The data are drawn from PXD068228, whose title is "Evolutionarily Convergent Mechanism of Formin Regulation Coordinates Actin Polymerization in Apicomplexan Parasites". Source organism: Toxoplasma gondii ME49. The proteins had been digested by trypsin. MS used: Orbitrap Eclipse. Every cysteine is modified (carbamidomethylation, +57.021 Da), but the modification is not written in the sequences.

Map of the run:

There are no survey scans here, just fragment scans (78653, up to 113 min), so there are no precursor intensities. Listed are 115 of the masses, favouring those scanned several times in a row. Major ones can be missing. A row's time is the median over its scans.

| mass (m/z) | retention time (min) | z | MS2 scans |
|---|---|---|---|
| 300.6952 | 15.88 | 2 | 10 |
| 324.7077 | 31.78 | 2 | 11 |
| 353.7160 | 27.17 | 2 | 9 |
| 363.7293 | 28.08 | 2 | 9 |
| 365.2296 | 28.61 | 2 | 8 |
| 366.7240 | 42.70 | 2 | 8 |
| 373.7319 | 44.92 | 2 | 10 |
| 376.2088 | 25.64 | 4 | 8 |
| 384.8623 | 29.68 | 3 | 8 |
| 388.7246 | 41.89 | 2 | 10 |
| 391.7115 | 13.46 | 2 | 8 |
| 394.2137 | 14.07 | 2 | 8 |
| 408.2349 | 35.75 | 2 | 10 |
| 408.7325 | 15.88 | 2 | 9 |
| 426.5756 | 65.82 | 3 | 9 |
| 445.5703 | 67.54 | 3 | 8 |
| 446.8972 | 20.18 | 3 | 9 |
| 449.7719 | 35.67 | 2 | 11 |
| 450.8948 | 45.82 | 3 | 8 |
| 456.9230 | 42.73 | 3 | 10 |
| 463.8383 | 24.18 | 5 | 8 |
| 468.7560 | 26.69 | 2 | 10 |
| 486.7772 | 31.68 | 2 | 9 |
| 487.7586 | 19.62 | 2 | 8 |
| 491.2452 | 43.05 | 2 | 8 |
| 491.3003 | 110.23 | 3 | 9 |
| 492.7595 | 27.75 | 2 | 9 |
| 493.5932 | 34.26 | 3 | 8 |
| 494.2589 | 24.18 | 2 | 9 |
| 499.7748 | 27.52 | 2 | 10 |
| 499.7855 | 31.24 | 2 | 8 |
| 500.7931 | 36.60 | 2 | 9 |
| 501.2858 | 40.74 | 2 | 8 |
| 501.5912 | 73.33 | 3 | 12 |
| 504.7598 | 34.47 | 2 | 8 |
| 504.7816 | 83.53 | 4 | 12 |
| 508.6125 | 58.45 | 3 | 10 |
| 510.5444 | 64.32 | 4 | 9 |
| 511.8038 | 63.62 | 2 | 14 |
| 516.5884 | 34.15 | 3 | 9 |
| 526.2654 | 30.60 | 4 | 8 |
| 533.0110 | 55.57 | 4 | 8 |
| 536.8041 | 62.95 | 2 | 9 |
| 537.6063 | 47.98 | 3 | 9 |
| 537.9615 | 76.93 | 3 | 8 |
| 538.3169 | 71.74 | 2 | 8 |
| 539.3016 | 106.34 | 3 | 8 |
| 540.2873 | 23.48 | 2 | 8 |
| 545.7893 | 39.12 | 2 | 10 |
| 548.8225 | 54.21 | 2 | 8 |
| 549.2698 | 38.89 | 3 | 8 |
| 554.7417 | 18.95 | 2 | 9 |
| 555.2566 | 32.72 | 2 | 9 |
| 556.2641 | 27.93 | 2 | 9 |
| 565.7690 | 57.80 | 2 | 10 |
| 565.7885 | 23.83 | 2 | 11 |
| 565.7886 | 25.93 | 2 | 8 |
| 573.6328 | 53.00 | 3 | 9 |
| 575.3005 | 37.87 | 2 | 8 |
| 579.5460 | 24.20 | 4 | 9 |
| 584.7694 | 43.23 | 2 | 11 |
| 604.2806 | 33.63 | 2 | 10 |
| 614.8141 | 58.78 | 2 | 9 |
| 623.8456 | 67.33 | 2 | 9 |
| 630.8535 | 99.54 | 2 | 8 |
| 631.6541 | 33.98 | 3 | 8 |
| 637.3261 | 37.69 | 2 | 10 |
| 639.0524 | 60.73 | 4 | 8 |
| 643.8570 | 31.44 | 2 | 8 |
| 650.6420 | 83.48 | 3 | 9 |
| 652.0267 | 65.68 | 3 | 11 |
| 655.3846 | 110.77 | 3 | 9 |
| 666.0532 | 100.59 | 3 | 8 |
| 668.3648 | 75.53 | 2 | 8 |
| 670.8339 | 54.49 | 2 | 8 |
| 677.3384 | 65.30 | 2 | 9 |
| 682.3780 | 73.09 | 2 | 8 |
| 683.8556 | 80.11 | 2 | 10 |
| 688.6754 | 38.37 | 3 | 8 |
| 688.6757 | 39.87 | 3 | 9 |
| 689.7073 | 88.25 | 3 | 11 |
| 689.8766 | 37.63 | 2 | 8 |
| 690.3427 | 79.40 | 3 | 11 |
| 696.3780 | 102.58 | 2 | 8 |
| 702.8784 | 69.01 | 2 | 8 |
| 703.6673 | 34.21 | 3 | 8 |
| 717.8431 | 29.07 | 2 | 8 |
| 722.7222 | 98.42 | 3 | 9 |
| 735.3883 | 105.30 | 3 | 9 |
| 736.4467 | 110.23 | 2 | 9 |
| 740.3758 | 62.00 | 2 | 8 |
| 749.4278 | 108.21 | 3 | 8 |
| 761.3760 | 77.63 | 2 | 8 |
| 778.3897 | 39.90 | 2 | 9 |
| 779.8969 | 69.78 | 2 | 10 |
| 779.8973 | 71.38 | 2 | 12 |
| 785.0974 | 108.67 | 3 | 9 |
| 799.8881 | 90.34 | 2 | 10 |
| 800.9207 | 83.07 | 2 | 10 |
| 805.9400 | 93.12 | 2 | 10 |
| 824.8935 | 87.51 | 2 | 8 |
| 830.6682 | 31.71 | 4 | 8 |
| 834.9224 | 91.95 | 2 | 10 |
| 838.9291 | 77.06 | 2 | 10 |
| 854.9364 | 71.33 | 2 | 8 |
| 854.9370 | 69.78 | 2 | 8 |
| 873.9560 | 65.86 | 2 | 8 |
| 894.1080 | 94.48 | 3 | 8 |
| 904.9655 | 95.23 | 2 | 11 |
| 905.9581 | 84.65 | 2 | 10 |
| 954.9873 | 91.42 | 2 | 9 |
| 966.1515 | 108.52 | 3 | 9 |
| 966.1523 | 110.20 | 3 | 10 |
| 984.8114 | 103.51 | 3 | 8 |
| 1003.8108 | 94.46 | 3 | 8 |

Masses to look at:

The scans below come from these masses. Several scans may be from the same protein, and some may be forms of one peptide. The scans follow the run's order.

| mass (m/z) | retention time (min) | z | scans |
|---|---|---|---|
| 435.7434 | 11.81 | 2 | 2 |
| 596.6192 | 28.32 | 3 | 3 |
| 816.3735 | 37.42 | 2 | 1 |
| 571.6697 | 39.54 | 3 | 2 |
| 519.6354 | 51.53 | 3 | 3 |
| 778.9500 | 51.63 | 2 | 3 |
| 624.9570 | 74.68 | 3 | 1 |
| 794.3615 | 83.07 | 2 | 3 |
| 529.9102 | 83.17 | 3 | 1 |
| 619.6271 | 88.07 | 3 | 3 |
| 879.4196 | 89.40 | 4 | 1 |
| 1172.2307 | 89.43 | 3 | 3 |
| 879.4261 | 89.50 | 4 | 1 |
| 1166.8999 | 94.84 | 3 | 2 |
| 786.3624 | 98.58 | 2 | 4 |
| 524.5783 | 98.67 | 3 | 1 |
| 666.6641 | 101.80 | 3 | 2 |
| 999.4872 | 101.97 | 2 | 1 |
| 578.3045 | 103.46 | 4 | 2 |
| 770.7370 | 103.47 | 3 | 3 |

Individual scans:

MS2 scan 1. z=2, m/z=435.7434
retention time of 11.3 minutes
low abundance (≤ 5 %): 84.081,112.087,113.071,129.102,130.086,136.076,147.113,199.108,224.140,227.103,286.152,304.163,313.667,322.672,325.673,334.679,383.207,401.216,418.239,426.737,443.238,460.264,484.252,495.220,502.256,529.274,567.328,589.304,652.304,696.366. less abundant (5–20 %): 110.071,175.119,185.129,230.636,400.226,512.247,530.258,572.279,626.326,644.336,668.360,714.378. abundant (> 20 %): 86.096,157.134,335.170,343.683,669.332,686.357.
Labelled peaks:
175.12	y1
304.16	y2
460.26	y3
589.30	y4
686.36	y5
343.68	y5^2
400.23	y6^2
185.13	b2
567.33	b5
696.37	b6
286.15	y2-H2O
443.24	y3-NH3
572.28	y4-NH3
669.33	y5-NH3
334.68	y5-H2O^2
335.17	y5-NH3^2
157.13	a2
426.74	prec-H2O^2
199.11	int. PE-CO
227.10	int. PE
383.21	int. PER
512.25	int. PERE
86.10	imm L/I
112.09	imm R-NH3
Match: AIPERER
Estimated confidence: 99%

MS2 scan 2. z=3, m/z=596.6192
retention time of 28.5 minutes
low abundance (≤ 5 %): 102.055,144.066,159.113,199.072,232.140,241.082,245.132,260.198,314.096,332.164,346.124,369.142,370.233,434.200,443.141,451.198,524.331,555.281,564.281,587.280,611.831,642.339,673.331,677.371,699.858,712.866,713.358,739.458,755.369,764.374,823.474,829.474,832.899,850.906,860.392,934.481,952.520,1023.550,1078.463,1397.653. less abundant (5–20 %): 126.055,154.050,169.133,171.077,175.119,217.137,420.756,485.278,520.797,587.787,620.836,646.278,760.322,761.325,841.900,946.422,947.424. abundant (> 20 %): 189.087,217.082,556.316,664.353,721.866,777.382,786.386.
Labelled peaks:
175.12	y1
739.46	y6
370.23	y6^2
420.76	y7^2
485.28	y8^2
520.80	y9^2
556.32	y10^2
620.84	y11^2
664.35	y12^2
721.87	y13^2
786.39	y14^2
850.91	y15^2
217.08	b2
346.12	b3
524.33	y4-NH3
823.47	y7-NH3
952.52	y8-NH3
1023.55	y9-NH3
611.83	y11-H2O^2
712.87	y13-H2O^2
713.36	y13-NH3^2
777.38	y14-H2O^2
841.90	y15-H2O^2
199.07	b2-H2O
443.14	b4-H2O
189.09	a2
102.06	imm E
Match: SEEDSEAAETPTPLRR
Estimated confidence: 99%
Likely interfering peptide: IMSVNPDSDGR, charge 2, m/z 595.78; its peaks: y2 232.14, b2 245.13, b3 332.16, y4 434.20, y6 646.28, y7 760.32, y9 946.42

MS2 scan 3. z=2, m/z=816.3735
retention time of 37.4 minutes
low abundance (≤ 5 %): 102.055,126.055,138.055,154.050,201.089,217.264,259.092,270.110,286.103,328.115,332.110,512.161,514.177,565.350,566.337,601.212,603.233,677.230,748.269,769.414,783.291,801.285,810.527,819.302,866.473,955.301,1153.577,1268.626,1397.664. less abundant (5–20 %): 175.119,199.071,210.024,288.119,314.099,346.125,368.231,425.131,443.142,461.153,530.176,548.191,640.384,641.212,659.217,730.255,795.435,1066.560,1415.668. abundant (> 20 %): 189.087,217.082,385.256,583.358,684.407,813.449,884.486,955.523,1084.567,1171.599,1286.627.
Compared with scan 2, this peptide measures about 156.10 Da lighter. Recurring here: scan 2's b2, b3 and y1. Shifted by that mass: that scan's y6 to 583.36 (y5 here).
Labelled peaks:
175.12	y1
385.26	y3
583.36	y5
684.41	y6
813.45	y7
884.49	y8
955.52	y9
1084.57	y10
1171.60	y11
1286.63	y12
1415.67	y13
217.08	b2
346.13	b3
461.15	b4
548.19	b5
677.23	b6
748.27	b7
819.30	b8
368.23	y3-NH3
565.35	y5-H2O
566.34	y5-NH3
795.44	y7-H2O
866.47	y8-H2O
1066.56	y10-H2O
1268.63	y12-H2O
1397.66	y13-H2O
199.07	b2-H2O
328.12	b3-H2O
443.14	b4-H2O
530.18	b5-H2O
659.22	b6-H2O
730.26	b7-H2O
801.29	b8-H2O
189.09	a2
201.09	int. EA
259.09	int. EE
270.11	int. SEA-H2O
288.12	int. SEA
314.10	int. EDS-H2O
332.11	int. EDS
102.06	imm E
Match: SEEDSEAAETPTPLR
Estimated confidence: 99%

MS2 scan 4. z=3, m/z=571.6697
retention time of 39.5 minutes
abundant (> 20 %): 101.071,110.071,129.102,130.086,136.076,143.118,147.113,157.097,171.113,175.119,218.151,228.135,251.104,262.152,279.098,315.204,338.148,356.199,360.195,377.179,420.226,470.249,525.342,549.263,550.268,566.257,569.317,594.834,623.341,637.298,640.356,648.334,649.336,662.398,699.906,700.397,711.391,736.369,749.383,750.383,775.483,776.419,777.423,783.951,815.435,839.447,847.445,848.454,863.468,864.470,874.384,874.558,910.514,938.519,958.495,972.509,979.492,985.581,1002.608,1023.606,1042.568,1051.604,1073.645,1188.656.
Labelled peaks:
147.11	y1
218.15	y2
315.20	y3
525.34	y5
662.40	y6
775.48	y7
874.56	y8
1002.61	y9
1073.65	y10
356.20	b3
470.25	b4
569.32	b5
640.36	b6
711.39	b7
839.45	b8
420.23	b8^2
938.52	b9
1051.60	b10
1188.66	b11
594.83	b11^2
699.91	b13^2
783.95	b15^2
129.10	y1-H2O
130.09	y1-NH3
985.58	y9-NH3
1023.61	a10
143.12	int. VA-CO
171.11	int. VA
228.14	int. QV
101.07	imm Q
110.07	imm H
Match: RQANVAAQVLHPLPAK
Estimated confidence: 99%

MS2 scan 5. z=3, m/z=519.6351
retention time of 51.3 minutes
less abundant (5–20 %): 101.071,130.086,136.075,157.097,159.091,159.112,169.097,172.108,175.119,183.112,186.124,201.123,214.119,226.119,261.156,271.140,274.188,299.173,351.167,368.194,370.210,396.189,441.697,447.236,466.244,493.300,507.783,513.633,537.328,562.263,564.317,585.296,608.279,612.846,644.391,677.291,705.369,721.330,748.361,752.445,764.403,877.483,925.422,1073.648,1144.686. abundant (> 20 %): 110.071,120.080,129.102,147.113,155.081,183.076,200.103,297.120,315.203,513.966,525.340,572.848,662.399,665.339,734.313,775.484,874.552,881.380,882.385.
Against scan 4, the neutral mass is about 156.10 Da lighter. Recurring here: that scan's y1, y3, y5, y6, y7, y8 and y10.
Labelled peaks:
147.11	y1
315.20	y3
525.34	y5
662.40	y6
775.48	y7
874.55	y8
1073.65	y10
537.33	y10^2
1144.69	y11
572.85	y11^2
200.10	b2
129.10	y1-H2O
130.09	y1-NH3
201.12	y2-NH3
493.30	y9-NH3^2
183.08	b2-NH3
297.12	b3-NH3
396.19	b4-NH3
466.24	b5-H2O
665.34	b7-H2O
764.40	b8-H2O
877.48	b9-H2O
507.78	b10-H2O^2
612.85	b12-H2O^2
101.07	a1
172.11	a2
513.63	prec-H2O^3
169.10	int. PA
186.12	int. NV-CO
214.12	int. NV
271.14	int. AAQ
299.17	int. AQV
370.21	int. VAAQ
110.07	imm H
513.97	prec-H2O^3 M+1
Match: QANVAAQVLHPLPAK
Estimated confidence: 99%

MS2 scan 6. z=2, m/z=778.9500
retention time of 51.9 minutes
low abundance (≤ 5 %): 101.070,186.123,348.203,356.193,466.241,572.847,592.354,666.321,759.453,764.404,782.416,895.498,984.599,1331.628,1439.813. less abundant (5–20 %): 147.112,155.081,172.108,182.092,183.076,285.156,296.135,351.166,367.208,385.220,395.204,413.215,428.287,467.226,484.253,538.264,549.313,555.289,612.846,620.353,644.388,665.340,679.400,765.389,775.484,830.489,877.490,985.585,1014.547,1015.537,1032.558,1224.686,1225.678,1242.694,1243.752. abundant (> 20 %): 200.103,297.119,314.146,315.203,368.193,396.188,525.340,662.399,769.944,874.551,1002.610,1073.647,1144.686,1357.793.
The same neutral mass as scan 5, at another charge. Shared peaks include scan 5's y3, y5, y6, y7, y8, y10, y11 and y11^2.
Labelled peaks:
147.11	y1
315.20	y3
428.29	y4
525.34	y5
662.40	y6
775.48	y7
874.55	y8
1002.61	y9
1073.65	y10
1144.69	y11
572.85	y11^2
1243.75	y12
1357.79	y13
679.40	y13^2
200.10	b2
314.15	b3
413.22	b4
484.25	b5
555.29	b6
782.42	b8
895.50	b9
1032.56	b10
1242.69	b12
985.59	y9-NH3
182.09	b2-H2O
183.08	b2-NH3
296.14	b3-H2O
297.12	b3-NH3
395.20	b4-H2O
396.19	b4-NH3
466.24	b5-H2O
467.23	b5-NH3
538.26	b6-NH3
665.34	b7-H2O
666.32	b7-NH3
764.40	b8-H2O
765.39	b8-NH3
877.49	b9-H2O
1014.55	b10-H2O
1015.54	b10-NH3
1224.69	b12-H2O
1225.68	b12-NH3
612.85	b12-H2O^2
101.07	a1
172.11	a2
385.22	a4
769.94	prec-H2O^2
285.16	int. ANV
348.20	int. LHP
356.19	int. ANVA
Match: QANVAAQVLHPLPAK
Estimated confidence: 99%

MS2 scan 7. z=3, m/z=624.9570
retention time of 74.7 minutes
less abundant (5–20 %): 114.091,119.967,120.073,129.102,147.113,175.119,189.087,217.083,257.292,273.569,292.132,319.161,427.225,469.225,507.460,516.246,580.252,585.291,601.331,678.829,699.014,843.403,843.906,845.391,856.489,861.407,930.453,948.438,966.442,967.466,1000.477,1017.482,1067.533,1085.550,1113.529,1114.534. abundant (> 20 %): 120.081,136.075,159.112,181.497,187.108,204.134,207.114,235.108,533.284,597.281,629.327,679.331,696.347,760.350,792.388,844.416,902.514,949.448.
Labelled peaks:
175.12	y1
469.23	y3
597.28	y4
760.35	y5
516.25	b4
629.33	b5
792.39	b6
966.44	b8
1113.53	b9
533.28	y4-CH4SO
580.25	y4-NH3
696.35	y5-CH4SO
930.45	y7-CH4SO
1017.48	y8-CH4SO
861.41	b7-H2O
948.44	b8-H2O
601.33	a5
120.08	imm F
136.08	imm Y
949.45	b8-H2O M+1
1114.53	b9 M+1
Match: ERETIYSSFYQM[+15.9949]FR
Estimated confidence: 99%

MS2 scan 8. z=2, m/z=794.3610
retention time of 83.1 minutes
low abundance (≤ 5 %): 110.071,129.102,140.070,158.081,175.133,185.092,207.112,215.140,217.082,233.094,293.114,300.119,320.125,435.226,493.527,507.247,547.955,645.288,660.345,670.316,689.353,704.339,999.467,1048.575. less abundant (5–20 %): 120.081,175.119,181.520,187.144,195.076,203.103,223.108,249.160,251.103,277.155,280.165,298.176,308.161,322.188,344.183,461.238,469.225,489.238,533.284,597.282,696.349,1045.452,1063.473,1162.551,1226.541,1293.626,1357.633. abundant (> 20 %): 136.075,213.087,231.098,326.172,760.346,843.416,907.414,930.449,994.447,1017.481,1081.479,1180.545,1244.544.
Against scan 7, the neutral mass is about 285.14 Da lighter. The peaks in common include that scan's y1, y3, y4 and y5. Moved by the same mass: scan 7's b4 to 231.10 (b2 here), b5 to 344.18 (b3 here), b6 to 507.25 (b4 here).
Labelled peaks:
175.12	y1
322.19	y2
469.23	y3
597.28	y4
760.35	y5
907.41	y6
994.45	y7
1081.48	y8
1244.54	y9
1357.63	y10
231.10	b2
344.18	b3
507.25	b4
533.28	y4-CH4SO
696.35	y5-CH4SO
843.42	y6-CH4SO
930.45	y7-CH4SO
1017.48	y8-CH4SO
1063.47	y8-H2O
1180.55	y9-CH4SO
1226.54	y9-H2O
1293.63	y10-CH4SO
670.32	y10-H2O^2
213.09	b2-H2O
326.17	b3-H2O
489.24	b4-H2O
203.10	a2
187.14	int. TI-CO
215.14	int. TI
223.11	int. YS-CO
233.09	int. YS-H2O
249.16	int. IY-CO
251.10	int. YS
277.16	int. IY
120.08	imm F
136.08	imm Y
Match: ETIYSSFYQM[+15.9949]FR
Estimated confidence: 99%

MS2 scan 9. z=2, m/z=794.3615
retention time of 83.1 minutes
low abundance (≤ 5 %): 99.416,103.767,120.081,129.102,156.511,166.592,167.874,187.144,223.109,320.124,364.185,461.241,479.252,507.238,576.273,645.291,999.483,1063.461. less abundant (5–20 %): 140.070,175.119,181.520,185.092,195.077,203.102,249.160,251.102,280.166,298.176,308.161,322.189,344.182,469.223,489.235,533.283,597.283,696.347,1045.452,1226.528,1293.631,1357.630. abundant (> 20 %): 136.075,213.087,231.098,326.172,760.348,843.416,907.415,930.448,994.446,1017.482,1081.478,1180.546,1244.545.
Same precursor as scan 8 and at about the same time. Shared peaks include scan 8's y3, y4, y5, y6, y7, y8, y9 and y10.
Labelled peaks:
175.12	y1
322.19	y2
469.22	y3
597.28	y4
760.35	y5
907.42	y6
994.45	y7
1081.48	y8
1244.55	y9
1357.63	y10
231.10	b2
344.18	b3
533.28	y4-CH4SO
696.35	y5-CH4SO
843.42	y6-CH4SO
930.45	y7-CH4SO
1017.48	y8-CH4SO
1063.46	y8-H2O
1180.55	y9-CH4SO
1226.53	y9-H2O
1293.63	y10-CH4SO
213.09	b2-H2O
326.17	b3-H2O
489.24	b4-H2O
576.27	b5-H2O
203.10	a2
223.11	int. YS-CO
251.10	int. YS
364.19	int. IYS
120.08	imm F
136.08	imm Y
Match: ETIYSSFYQM[+15.9949]FR
Estimated confidence: 99%

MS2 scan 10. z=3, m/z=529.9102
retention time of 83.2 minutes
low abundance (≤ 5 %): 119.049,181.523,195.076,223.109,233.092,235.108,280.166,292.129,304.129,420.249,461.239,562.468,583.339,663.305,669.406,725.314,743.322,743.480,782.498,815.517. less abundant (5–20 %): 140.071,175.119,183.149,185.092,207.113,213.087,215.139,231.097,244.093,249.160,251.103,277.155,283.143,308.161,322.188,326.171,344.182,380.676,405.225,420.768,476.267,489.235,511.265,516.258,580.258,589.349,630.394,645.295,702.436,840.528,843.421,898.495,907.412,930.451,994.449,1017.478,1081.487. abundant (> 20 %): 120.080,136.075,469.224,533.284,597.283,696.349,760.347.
The same neutral mass as scan 9, at another charge and at about the same time. Recurring here: that scan's y1, y2, y3, y4, y5, y6, y7 and y8.
Labelled peaks:
175.12	y1
322.19	y2
469.22	y3
597.28	y4
760.35	y5
380.68	y5^2
907.41	y6
994.45	y7
1081.49	y8
231.10	b2
344.18	b3
405.23	y3-CH4SO
533.28	y4-CH4SO
580.26	y4-NH3
696.35	y5-CH4SO
743.32	y5-NH3
843.42	y6-CH4SO
930.45	y7-CH4SO
1017.48	y8-CH4SO
213.09	b2-H2O
326.17	b3-H2O
489.24	b4-H2O
663.31	b6-H2O
207.11	int. SF-CO
215.14	int. TI
223.11	int. YS-CO
233.09	int. YS-H2O
235.11	int. SF
249.16	int. IY-CO
251.10	int. YS
277.16	int. IY
292.13	int. YQ
120.08	imm F
136.08	imm Y
Match: ETIYSSFYQM[+15.9949]FR
Estimated confidence: 99%

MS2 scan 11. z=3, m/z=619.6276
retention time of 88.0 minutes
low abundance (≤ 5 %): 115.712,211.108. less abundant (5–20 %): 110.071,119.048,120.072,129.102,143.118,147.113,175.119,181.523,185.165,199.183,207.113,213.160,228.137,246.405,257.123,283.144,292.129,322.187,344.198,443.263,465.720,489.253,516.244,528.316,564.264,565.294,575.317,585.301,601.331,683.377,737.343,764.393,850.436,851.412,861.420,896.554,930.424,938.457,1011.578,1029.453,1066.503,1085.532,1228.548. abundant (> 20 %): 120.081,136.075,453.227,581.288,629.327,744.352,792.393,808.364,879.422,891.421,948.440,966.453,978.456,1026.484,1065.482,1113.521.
Relative to scan 7, this peptide measures about 15.99 Da lighter. Shared peaks include scan 7's b4, b5, b6, b8, b9 and y1. Moved by the same mass: that scan's y3 to 453.23, y4 to 581.29, y5 to 744.35.
Labelled peaks:
175.12	y1
322.19	y2
453.23	y3
581.29	y4
744.35	y5
891.42	y6
978.46	y7
1065.48	y8
1228.55	y9
516.24	b4
629.33	b5
792.39	b6
879.42	b7
966.45	b8
1113.52	b9
564.26	y4-NH3
861.42	b7-H2O
948.44	b8-H2O
601.33	a5
764.39	a6
938.46	a8
1085.53	a9
292.13	int. YQ
120.08	imm F
136.08	imm Y
Match: ERETIYSSFYQMFR
Estimated confidence: 99%

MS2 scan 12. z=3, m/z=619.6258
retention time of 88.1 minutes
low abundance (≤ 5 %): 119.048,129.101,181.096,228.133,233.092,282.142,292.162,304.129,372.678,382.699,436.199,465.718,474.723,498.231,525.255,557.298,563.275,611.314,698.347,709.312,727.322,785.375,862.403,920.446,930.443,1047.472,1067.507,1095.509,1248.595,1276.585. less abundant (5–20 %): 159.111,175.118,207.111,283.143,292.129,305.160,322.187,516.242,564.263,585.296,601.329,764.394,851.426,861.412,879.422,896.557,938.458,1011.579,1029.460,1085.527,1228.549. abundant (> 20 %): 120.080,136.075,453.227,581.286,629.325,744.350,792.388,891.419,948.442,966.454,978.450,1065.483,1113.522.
Same precursor as scan 11 and at about the same time. Recurring here: scan 11's y2, y3, y4, y5, y6, y7, y8 and y9.
Labelled peaks:
175.12	y1
322.19	y2
453.23	y3
581.29	y4
744.35	y5
372.68	y5^2
891.42	y6
978.45	y7
1065.48	y8
1228.55	y9
516.24	b4
629.33	b5
792.39	b6
879.42	b7
966.45	b8
1113.52	b9
1276.59	b10
305.16	y2-NH3
436.20	y3-NH3
563.28	y4-H2O
564.26	y4-NH3
727.32	y5-NH3
1047.47	y8-H2O
498.23	b4-H2O
611.31	b5-H2O
861.41	b7-H2O
948.44	b8-H2O
474.72	b8-H2O^2
1095.51	b9-H2O
601.33	a5
764.39	a6
851.43	a7
938.46	a8
1085.53	a9
1248.60	a10
292.13	int. YQ
120.08	imm F
136.08	imm Y
Match: ERETIYSSFYQMFR
Estimated confidence: 99%

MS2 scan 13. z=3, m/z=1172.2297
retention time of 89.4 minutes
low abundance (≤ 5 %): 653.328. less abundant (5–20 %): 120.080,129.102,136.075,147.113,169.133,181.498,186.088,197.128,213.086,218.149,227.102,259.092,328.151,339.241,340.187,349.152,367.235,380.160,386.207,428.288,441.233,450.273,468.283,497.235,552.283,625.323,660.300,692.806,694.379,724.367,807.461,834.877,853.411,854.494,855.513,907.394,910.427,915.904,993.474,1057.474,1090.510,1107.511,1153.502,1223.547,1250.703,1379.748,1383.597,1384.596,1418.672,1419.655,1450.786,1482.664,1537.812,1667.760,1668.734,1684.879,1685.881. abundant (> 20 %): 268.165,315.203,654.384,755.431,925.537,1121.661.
Labelled peaks:
147.11	y1
218.15	y2
315.20	y3
428.29	y4
654.38	y6
755.43	y7
854.49	y8
925.54	y9
1121.66	y11
1250.70	y12
1379.75	y13
1450.79	y14
1537.81	y15
1684.88	y16
552.28	b4
653.33	b5
724.37	b6
853.41	b7
910.43	b8
1057.47	b9
1383.60	b12
1482.66	b13
1667.76	b15
915.90	b16^2
129.10	y1-H2O
993.47	b9-CH4SO
1107.51	b10-CH4SO
1153.50	b10-H2O
907.39	b16-NH3^2
169.13	int. PV-CO
186.09	int. GQ
197.13	int. PV
213.09	int. PD
227.10	int. EP
259.09	int. EE
268.17	int. PVA
328.15	int. TPE
340.19	int. PEI
349.15	int. GQY
367.24	int. PVAV
441.23	int. TPEI
468.28	int. PVAVT
497.24	int. PDVGQ
660.30	int. PDVGQY
120.08	imm F
136.08	imm Y
1384.60	b12 M+1
1685.88	y16 M+1
Match: KFFETAEGM[+15.9949]NPDVGQYFSAEEPVAVTPEIPAK
Estimated confidence: 99%

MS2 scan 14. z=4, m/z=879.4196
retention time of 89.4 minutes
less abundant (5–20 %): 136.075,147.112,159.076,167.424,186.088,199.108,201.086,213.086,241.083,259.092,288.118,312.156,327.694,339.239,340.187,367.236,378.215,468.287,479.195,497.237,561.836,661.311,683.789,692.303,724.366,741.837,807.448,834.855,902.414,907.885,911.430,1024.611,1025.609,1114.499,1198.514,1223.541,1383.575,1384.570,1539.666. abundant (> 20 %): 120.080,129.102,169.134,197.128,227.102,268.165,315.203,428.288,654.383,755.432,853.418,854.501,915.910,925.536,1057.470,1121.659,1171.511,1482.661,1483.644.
Same neutral mass as scan 13, in a different charge state and at about the same time. Shared peaks include scan 13's y1, y3, y4, y6, y7, y8, y9 and y11.
Labelled peaks:
147.11	y1
315.20	y3
428.29	y4
654.38	y6
327.69	y6^2
755.43	y7
378.22	y7^2
854.50	y8
925.54	y9
1024.61	y10
1121.66	y11
724.37	b6
853.42	b7
1057.47	b9
1171.51	b10
1383.58	b12
692.30	b12^2
1482.66	b13
741.84	b13^2
1539.67	b14
915.91	b16^2
129.10	y1-H2O
683.79	b12-NH3^2
159.08	int. SA
169.13	int. PV-CO
186.09	int. GQ
197.13	int. PV
199.11	int. TP
201.09	int. AE
213.09	int. PD
227.10	int. EP
241.08	int. EE-H2O
259.09	int. EE
268.17	int. PVA
288.12	int. SAE
312.16	int. PDV
340.19	int. PEI
367.24	int. PVAV
497.24	int. PDVGQ
120.08	imm F
136.08	imm Y
1025.61	y10 M+1
1384.57	b12 M+1
Match: KFFETAEGM[+15.9949]NPDVGQYFSAEEPVAVTPEIPAK
Estimated confidence: 90%

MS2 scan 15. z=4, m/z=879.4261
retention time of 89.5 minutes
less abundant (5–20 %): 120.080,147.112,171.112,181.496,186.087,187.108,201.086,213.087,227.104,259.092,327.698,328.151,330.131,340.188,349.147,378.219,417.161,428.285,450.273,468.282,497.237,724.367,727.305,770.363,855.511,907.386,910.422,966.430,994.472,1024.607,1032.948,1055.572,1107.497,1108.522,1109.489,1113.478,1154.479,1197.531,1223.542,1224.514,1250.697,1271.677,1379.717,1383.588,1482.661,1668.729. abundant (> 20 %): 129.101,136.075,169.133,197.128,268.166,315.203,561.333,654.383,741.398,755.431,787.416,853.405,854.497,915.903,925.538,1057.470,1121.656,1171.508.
Same neutral mass as scan 13, in a different charge state and at about the same time. Shared peaks include scan 13's y3, y4, y6, y7, y8, y9, y11 and y12.
Labelled peaks:
147.11	y1
315.20	y3
428.29	y4
654.38	y6
327.70	y6^2
755.43	y7
378.22	y7^2
854.50	y8
925.54	y9
1024.61	y10
1121.66	y11
561.33	y11^2
1250.70	y12
724.37	b6
853.41	b7
910.42	b8
1057.47	b9
1171.51	b10
1383.59	b12
1482.66	b13
915.90	b16^2
1032.95	b18^2
1197.53	b21^2
129.10	y1-H2O
1154.48	b10-NH3
907.39	b16-NH3^2
169.13	int. PV-CO
171.11	int. VA
186.09	int. GQ
197.13	int. PV
201.09	int. AE
213.09	int. PD
227.10	int. EP
259.09	int. EE
268.17	int. PVA
328.15	int. TPE
330.13	int. AEE
340.19	int. PEI
417.16	int. SAEE
468.28	int. PVAVT
497.24	int. PDVGQ
120.08	imm F
136.08	imm Y
Match: KFFETAEGM[+15.9949]NPDVGQYFSAEEPVAVTPEIPAK
Estimated confidence: 99%

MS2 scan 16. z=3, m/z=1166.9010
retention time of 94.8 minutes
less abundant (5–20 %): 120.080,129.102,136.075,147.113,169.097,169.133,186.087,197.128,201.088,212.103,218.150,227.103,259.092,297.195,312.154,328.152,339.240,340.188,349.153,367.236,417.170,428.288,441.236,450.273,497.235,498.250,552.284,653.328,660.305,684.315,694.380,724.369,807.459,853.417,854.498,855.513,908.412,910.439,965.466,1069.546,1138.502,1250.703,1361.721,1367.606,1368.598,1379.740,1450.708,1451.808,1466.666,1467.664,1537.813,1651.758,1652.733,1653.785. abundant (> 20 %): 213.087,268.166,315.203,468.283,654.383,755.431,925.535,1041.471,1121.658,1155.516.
Compared with scan 14, the neutral mass is about 15.97 Da lighter. Recurring here: that scan's y1, y3, y4, y6, y7, y8, y9 and y11. Shifted by that mass: that scan's b12 to 1367.61, b13 to 1466.67.
Labelled peaks:
147.11	y1
218.15	y2
315.20	y3
428.29	y4
654.38	y6
755.43	y7
854.50	y8
925.54	y9
1121.66	y11
1250.70	y12
1379.74	y13
1537.81	y15
552.28	b4
653.33	b5
724.37	b6
853.42	b7
910.44	b8
1041.47	b9
1155.52	b10
1367.61	b12
1466.67	b13
1651.76	b15
129.10	y1-H2O
297.20	y3-H2O
1361.72	y13-H2O
1138.50	b10-NH3
169.10	int. PA
169.13	int. PV-CO
186.09	int. GQ
197.13	int. PV
201.09	int. AE
212.10	int. NP
213.09	int. PD
227.10	int. EP
259.09	int. EE
268.17	int. PVA
312.15	int. PDV
328.15	int. TPE
340.19	int. PEI
349.15	int. GQY
367.24	int. PVAV
441.24	int. TPEI
468.28	int. PVAVT
497.24	int. PDVGQ
120.08	imm F
136.08	imm Y
1368.60	b12 M+1
1467.66	b13 M+1
Match: KFFETAEGMNPDVGQYFSAEEPVAVTPEIPAK
Estimated confidence: 99%

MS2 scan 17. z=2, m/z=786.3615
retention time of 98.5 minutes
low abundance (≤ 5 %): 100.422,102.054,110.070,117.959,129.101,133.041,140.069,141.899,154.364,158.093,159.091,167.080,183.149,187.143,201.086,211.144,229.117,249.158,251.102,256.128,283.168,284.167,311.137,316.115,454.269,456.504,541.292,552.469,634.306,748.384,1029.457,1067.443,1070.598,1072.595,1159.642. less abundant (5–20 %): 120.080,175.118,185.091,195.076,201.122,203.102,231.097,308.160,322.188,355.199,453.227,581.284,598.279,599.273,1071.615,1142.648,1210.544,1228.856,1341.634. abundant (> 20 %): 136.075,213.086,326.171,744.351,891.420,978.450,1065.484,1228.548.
Compared with scan 8, this peptide measures about 16.00 Da lighter. Recurring here: that scan's b2, y1 and y2. Shifted by that mass: that scan's y3 to 453.23, y4 to 581.28, y5 to 744.35, y6 to 891.42, y7 to 978.45.
Labelled peaks:
175.12	y1
322.19	y2
453.23	y3
581.28	y4
744.35	y5
891.42	y6
978.45	y7
1065.48	y8
1228.55	y9
1341.63	y10
231.10	b2
158.09	y1-NH3
1210.54	y9-H2O
213.09	b2-H2O
326.17	b3-H2O
102.05	a1
203.10	a2
251.10	int. YS
311.14	int. FY
120.08	imm F
136.08	imm Y
Match: ETIYSSFYQMFR
Estimated confidence: 99%

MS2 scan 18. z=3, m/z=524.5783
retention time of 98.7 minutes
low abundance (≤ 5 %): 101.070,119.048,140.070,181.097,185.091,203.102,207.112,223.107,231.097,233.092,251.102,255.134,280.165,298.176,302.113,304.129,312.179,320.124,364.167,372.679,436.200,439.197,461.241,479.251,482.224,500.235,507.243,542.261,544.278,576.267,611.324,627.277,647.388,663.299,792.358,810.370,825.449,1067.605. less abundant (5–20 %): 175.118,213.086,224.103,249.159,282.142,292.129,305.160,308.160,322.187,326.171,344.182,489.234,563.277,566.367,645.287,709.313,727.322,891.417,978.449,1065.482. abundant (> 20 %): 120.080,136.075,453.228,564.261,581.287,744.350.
Same neutral mass as scan 17, in a different charge state and at about the same time. Shared peaks include scan 17's y1, y2, y3, y4, y5, y6, y7 and y8.
Labelled peaks:
175.12	y1
322.19	y2
453.23	y3
581.29	y4
744.35	y5
372.68	y5^2
891.42	y6
978.45	y7
1065.48	y8
231.10	b2
344.18	b3
507.24	b4
305.16	y2-NH3
436.20	y3-NH3
563.28	y4-H2O
564.26	y4-NH3
727.32	y5-NH3
364.17	y5-NH3^2
213.09	b2-H2O
326.17	b3-H2O
489.23	b4-H2O
576.27	b5-H2O
663.30	b6-H2O
810.37	b7-H2O
203.10	a2
479.25	a4
223.11	int. YS-CO
233.09	int. YS-H2O
251.10	int. YS
292.13	int. YQ
439.20	int. FYQ
101.07	imm Q
120.08	imm F
136.08	imm Y
Match: ETIYSSFYQMFR
Estimated confidence: 99%

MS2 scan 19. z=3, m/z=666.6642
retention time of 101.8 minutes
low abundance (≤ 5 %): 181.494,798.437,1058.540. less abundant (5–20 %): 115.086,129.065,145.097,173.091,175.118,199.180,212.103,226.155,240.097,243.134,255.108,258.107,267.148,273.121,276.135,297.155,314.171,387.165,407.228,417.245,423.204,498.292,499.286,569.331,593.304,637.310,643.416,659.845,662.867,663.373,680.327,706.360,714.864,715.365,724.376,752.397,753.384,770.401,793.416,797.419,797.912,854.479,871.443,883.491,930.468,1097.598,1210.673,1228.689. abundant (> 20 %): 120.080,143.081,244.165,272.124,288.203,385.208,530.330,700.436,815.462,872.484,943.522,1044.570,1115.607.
Labelled peaks:
244.17	y2
407.23	y3
593.30	y5
297.16	y5^2
680.33	y6
793.42	y7
930.47	y8
1058.54	y9
797.42	y13^2
258.11	b2
659.85	b10^2
714.86	y12-H2O^2
715.37	y12-NH3^2
240.10	b2-H2O
387.17	b3-H2O
423.20	int. QFF
120.08	imm F
Match: EQFFQFLQHLSADYPK
Estimated confidence: 99%

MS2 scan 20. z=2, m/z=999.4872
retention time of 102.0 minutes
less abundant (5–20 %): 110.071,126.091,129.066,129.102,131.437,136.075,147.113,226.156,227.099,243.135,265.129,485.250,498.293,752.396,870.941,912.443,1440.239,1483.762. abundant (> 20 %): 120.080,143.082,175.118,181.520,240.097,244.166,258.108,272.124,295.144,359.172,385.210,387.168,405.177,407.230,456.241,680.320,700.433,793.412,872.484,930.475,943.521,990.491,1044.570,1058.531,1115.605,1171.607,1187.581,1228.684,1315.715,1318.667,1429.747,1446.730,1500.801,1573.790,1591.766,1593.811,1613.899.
The same neutral mass as scan 19, at another charge and at about the same time. Recurring here: that scan's b2, y2, y3, y6, y7, y8 and y9.
Labelled peaks:
147.11	y1
244.17	y2
407.23	y3
680.32	y6
793.41	y7
930.48	y8
1058.53	y9
1171.61	y10
1446.73	y12
1593.81	y13
870.94	y14^2
258.11	b2
405.18	b3
1318.67	b10
1591.77	b13
129.10	y1-H2O
226.16	y2-H2O
912.44	y8-H2O
240.10	b2-H2O
387.17	b3-H2O
1187.58	b9-H2O
990.49	prec-H2O^2
295.14	int. FF
110.07	imm H
120.08	imm F
136.08	imm Y
Match: EQFFQFLQHLSADYPK
Estimated confidence: 90%

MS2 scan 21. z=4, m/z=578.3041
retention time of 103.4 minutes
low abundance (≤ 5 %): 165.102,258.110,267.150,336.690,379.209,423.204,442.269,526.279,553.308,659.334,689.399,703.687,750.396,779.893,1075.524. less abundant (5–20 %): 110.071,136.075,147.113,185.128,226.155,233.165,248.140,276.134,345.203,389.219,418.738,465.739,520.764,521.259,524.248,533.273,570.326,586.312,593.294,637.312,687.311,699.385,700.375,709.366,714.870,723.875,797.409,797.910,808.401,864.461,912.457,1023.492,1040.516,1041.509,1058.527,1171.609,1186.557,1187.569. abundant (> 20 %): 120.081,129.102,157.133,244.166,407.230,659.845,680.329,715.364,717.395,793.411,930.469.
Against scan 19, the neutral mass is about 312.22 Da heavier. Recurring here: that scan's y2, y3, y5, y6, y7, y8, y9 and y13^2. Moved by the same mass: scan 19's b2 to 570.33 (b5 here).
Labelled peaks:
147.11	y1
244.17	y2
407.23	y3
593.29	y5
680.33	y6
793.41	y7
930.47	y8
465.74	y8^2
1058.53	y9
1171.61	y10
586.31	y10^2
659.85	y11^2
723.88	y12^2
797.41	y13^2
709.37	y17^3
185.13	b2
442.27	b4
570.33	b5
717.40	b6
864.46	b7
129.10	y1-H2O
226.16	y2-H2O
389.22	y3-H2O
912.46	y8-H2O
1040.52	y9-H2O
1041.51	y9-NH3
520.76	y9-H2O^2
521.26	y9-NH3^2
714.87	y12-H2O^2
715.36	y12-NH3^2
699.39	b6-H2O
700.38	b6-NH3
750.40	b12-H2O^2
157.13	a2
689.40	a6
248.14	int. QF-CO
258.11	int. EQ
276.13	int. QF
379.21	int. LQH
423.20	int. QFF
526.28	int. FLQH
533.27	int. KEQF
110.07	imm H
120.08	imm F
136.08	imm Y
797.91	y13^2 M+1
Match: ALKEQFFQFLQHLSADYPK
Estimated confidence: 99%

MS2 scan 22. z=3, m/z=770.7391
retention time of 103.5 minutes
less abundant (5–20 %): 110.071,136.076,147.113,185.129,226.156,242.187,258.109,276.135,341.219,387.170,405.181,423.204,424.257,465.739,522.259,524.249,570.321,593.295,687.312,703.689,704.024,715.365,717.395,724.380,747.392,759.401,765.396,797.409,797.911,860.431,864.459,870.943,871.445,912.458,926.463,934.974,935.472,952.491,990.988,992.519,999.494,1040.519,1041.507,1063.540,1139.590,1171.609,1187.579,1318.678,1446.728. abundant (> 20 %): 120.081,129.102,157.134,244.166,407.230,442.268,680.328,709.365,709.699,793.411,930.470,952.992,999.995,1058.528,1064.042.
The same neutral mass as scan 21, in a different charge state and at about the same time. Shared peaks include that scan's y6, y7, y8, y8^2, y9, y10, y13^2 and y17^3.
Labelled peaks:
147.11	y1
244.17	y2
407.23	y3
522.26	y4
593.30	y5
680.33	y6
793.41	y7
930.47	y8
465.74	y8^2
1058.53	y9
1171.61	y10
1318.68	y11
1446.73	y12
797.41	y13^2
870.94	y14^2
934.97	y15^2
999.49	y16^2
1063.54	y17^2
709.37	y17^3
185.13	b2
442.27	b4
570.32	b5
717.40	b6
864.46	b7
992.52	b8
1139.59	b9
759.40	b12^2
952.49	b16^2
129.10	y1-H2O
226.16	y2-H2O
912.46	y8-H2O
1040.52	y9-H2O
1041.51	y9-NH3
715.37	y12-NH3^2
926.46	y15-NH3^2
990.99	y16-NH3^2
424.26	b4-H2O
157.13	a2
242.19	int. LK
258.11	int. EQ
276.14	int. QF
387.17	int. EQF-H2O
405.18	int. EQF
423.20	int. QFF
110.07	imm H
120.08	imm F
136.08	imm Y
709.70	y17^3 M+1
797.91	y13^2 M+1
871.45	y14^2 M+1
935.47	y15^2 M+1
952.99	b16^2 M+1
1000.00	y16^2 M+1
1064.04	y17^2 M+1
Match: ALKEQFFQFLQHLSADYPK
Estimated confidence: 99%

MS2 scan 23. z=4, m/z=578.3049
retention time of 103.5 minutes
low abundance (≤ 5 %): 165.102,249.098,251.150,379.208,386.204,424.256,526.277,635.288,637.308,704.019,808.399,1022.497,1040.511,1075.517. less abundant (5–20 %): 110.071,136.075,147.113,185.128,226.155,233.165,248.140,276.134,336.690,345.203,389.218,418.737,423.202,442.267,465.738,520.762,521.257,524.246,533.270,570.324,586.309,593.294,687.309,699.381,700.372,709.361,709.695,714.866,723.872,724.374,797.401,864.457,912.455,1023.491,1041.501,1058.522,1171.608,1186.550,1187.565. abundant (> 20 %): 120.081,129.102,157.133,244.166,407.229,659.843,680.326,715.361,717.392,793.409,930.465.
The same precursor as scan 21 and at about the same time. Recurring here: scan 21's y8^2, y9, y10, y10^2, y11^2, y12^2, y13^2 and y17^3.
Labelled peaks:
147.11	y1
244.17	y2
407.23	y3
593.29	y5
680.33	y6
793.41	y7
930.47	y8
465.74	y8^2
1058.52	y9
1171.61	y10
586.31	y10^2
659.84	y11^2
723.87	y12^2
797.40	y13^2
709.36	y17^3
185.13	b2
442.27	b4
570.32	b5
717.39	b6
864.46	b7
129.10	y1-H2O
226.16	y2-H2O
389.22	y3-H2O
912.46	y8-H2O
1040.51	y9-H2O
1041.50	y9-NH3
520.76	y9-H2O^2
521.26	y9-NH3^2
714.87	y12-H2O^2
715.36	y12-NH3^2
424.26	b4-H2O
699.38	b6-H2O
700.37	b6-NH3
157.13	a2
248.14	int. QF-CO
251.15	int. HL
276.13	int. QF
379.21	int. LQH
386.20	int. KEQ
423.20	int. QFF
526.28	int. FLQH
533.27	int. KEQF
110.07	imm H
120.08	imm F
136.08	imm Y
709.70	y17^3 M+1
724.37	y12^2 M+1
Match: ALKEQFFQFLQHLSADYPK
Estimated confidence: 99%

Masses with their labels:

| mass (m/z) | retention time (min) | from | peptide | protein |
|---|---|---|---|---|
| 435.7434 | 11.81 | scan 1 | AIPERER | RON4 |
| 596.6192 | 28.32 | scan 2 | SEEDSEAAETPTPLRR | RON4 |
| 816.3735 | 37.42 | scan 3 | SEEDSEAAETPTPLR | RON4 |
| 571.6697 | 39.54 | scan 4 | RQANVAAQVLHPLPAK | RON4 |
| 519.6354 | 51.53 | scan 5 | QANVAAQVLHPLPAK | RON4 |
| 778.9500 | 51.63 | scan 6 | QANVAAQVLHPLPAK | RON4 |
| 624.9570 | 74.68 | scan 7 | ERETIYSSFYQM[+15.9949]FR | RON4 |
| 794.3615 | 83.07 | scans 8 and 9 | ETIYSSFYQM[+15.9949]FR | RON4 |
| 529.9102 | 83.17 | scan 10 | ETIYSSFYQM[+15.9949]FR | RON4 |
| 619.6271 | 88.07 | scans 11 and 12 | ERETIYSSFYQMFR | RON4 |
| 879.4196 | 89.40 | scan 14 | KFFETAEGM[+15.9949]NPDVGQYFSAEEPVAVTPEIPAK | RON4 |
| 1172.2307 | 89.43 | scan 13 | KFFETAEGM[+15.9949]NPDVGQYFSAEEPVAVTPEIPAK | RON4 |
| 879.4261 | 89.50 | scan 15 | KFFETAEGM[+15.9949]NPDVGQYFSAEEPVAVTPEIPAK | RON4 |
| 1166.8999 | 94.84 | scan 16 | KFFETAEGMNPDVGQYFSAEEPVAVTPEIPAK | RON4 |
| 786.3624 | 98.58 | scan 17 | ETIYSSFYQMFR | RON4 |
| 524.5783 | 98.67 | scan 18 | ETIYSSFYQMFR | RON4 |
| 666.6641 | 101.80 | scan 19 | EQFFQFLQHLSADYPK | RON4 |
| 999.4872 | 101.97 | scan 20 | EQFFQFLQHLSADYPK | RON4 |
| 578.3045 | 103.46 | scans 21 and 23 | ALKEQFFQFLQHLSADYPK | RON4 |
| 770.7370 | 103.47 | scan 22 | ALKEQFFQFLQHLSADYPK | RON4 |

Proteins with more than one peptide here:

- Scans 1, 2, 3, 4, 5, 6, 7, 8, 9, 10, 11, 12, 13, 14, 15, 16, 17, 18, 19, 20, 21, 22 and 23: 10 peptides of Rhoptry neck protein 4 (RON4, B6KJ32). These scans cover residues 341-359, 406-424 and 430-492 of its 984 residues.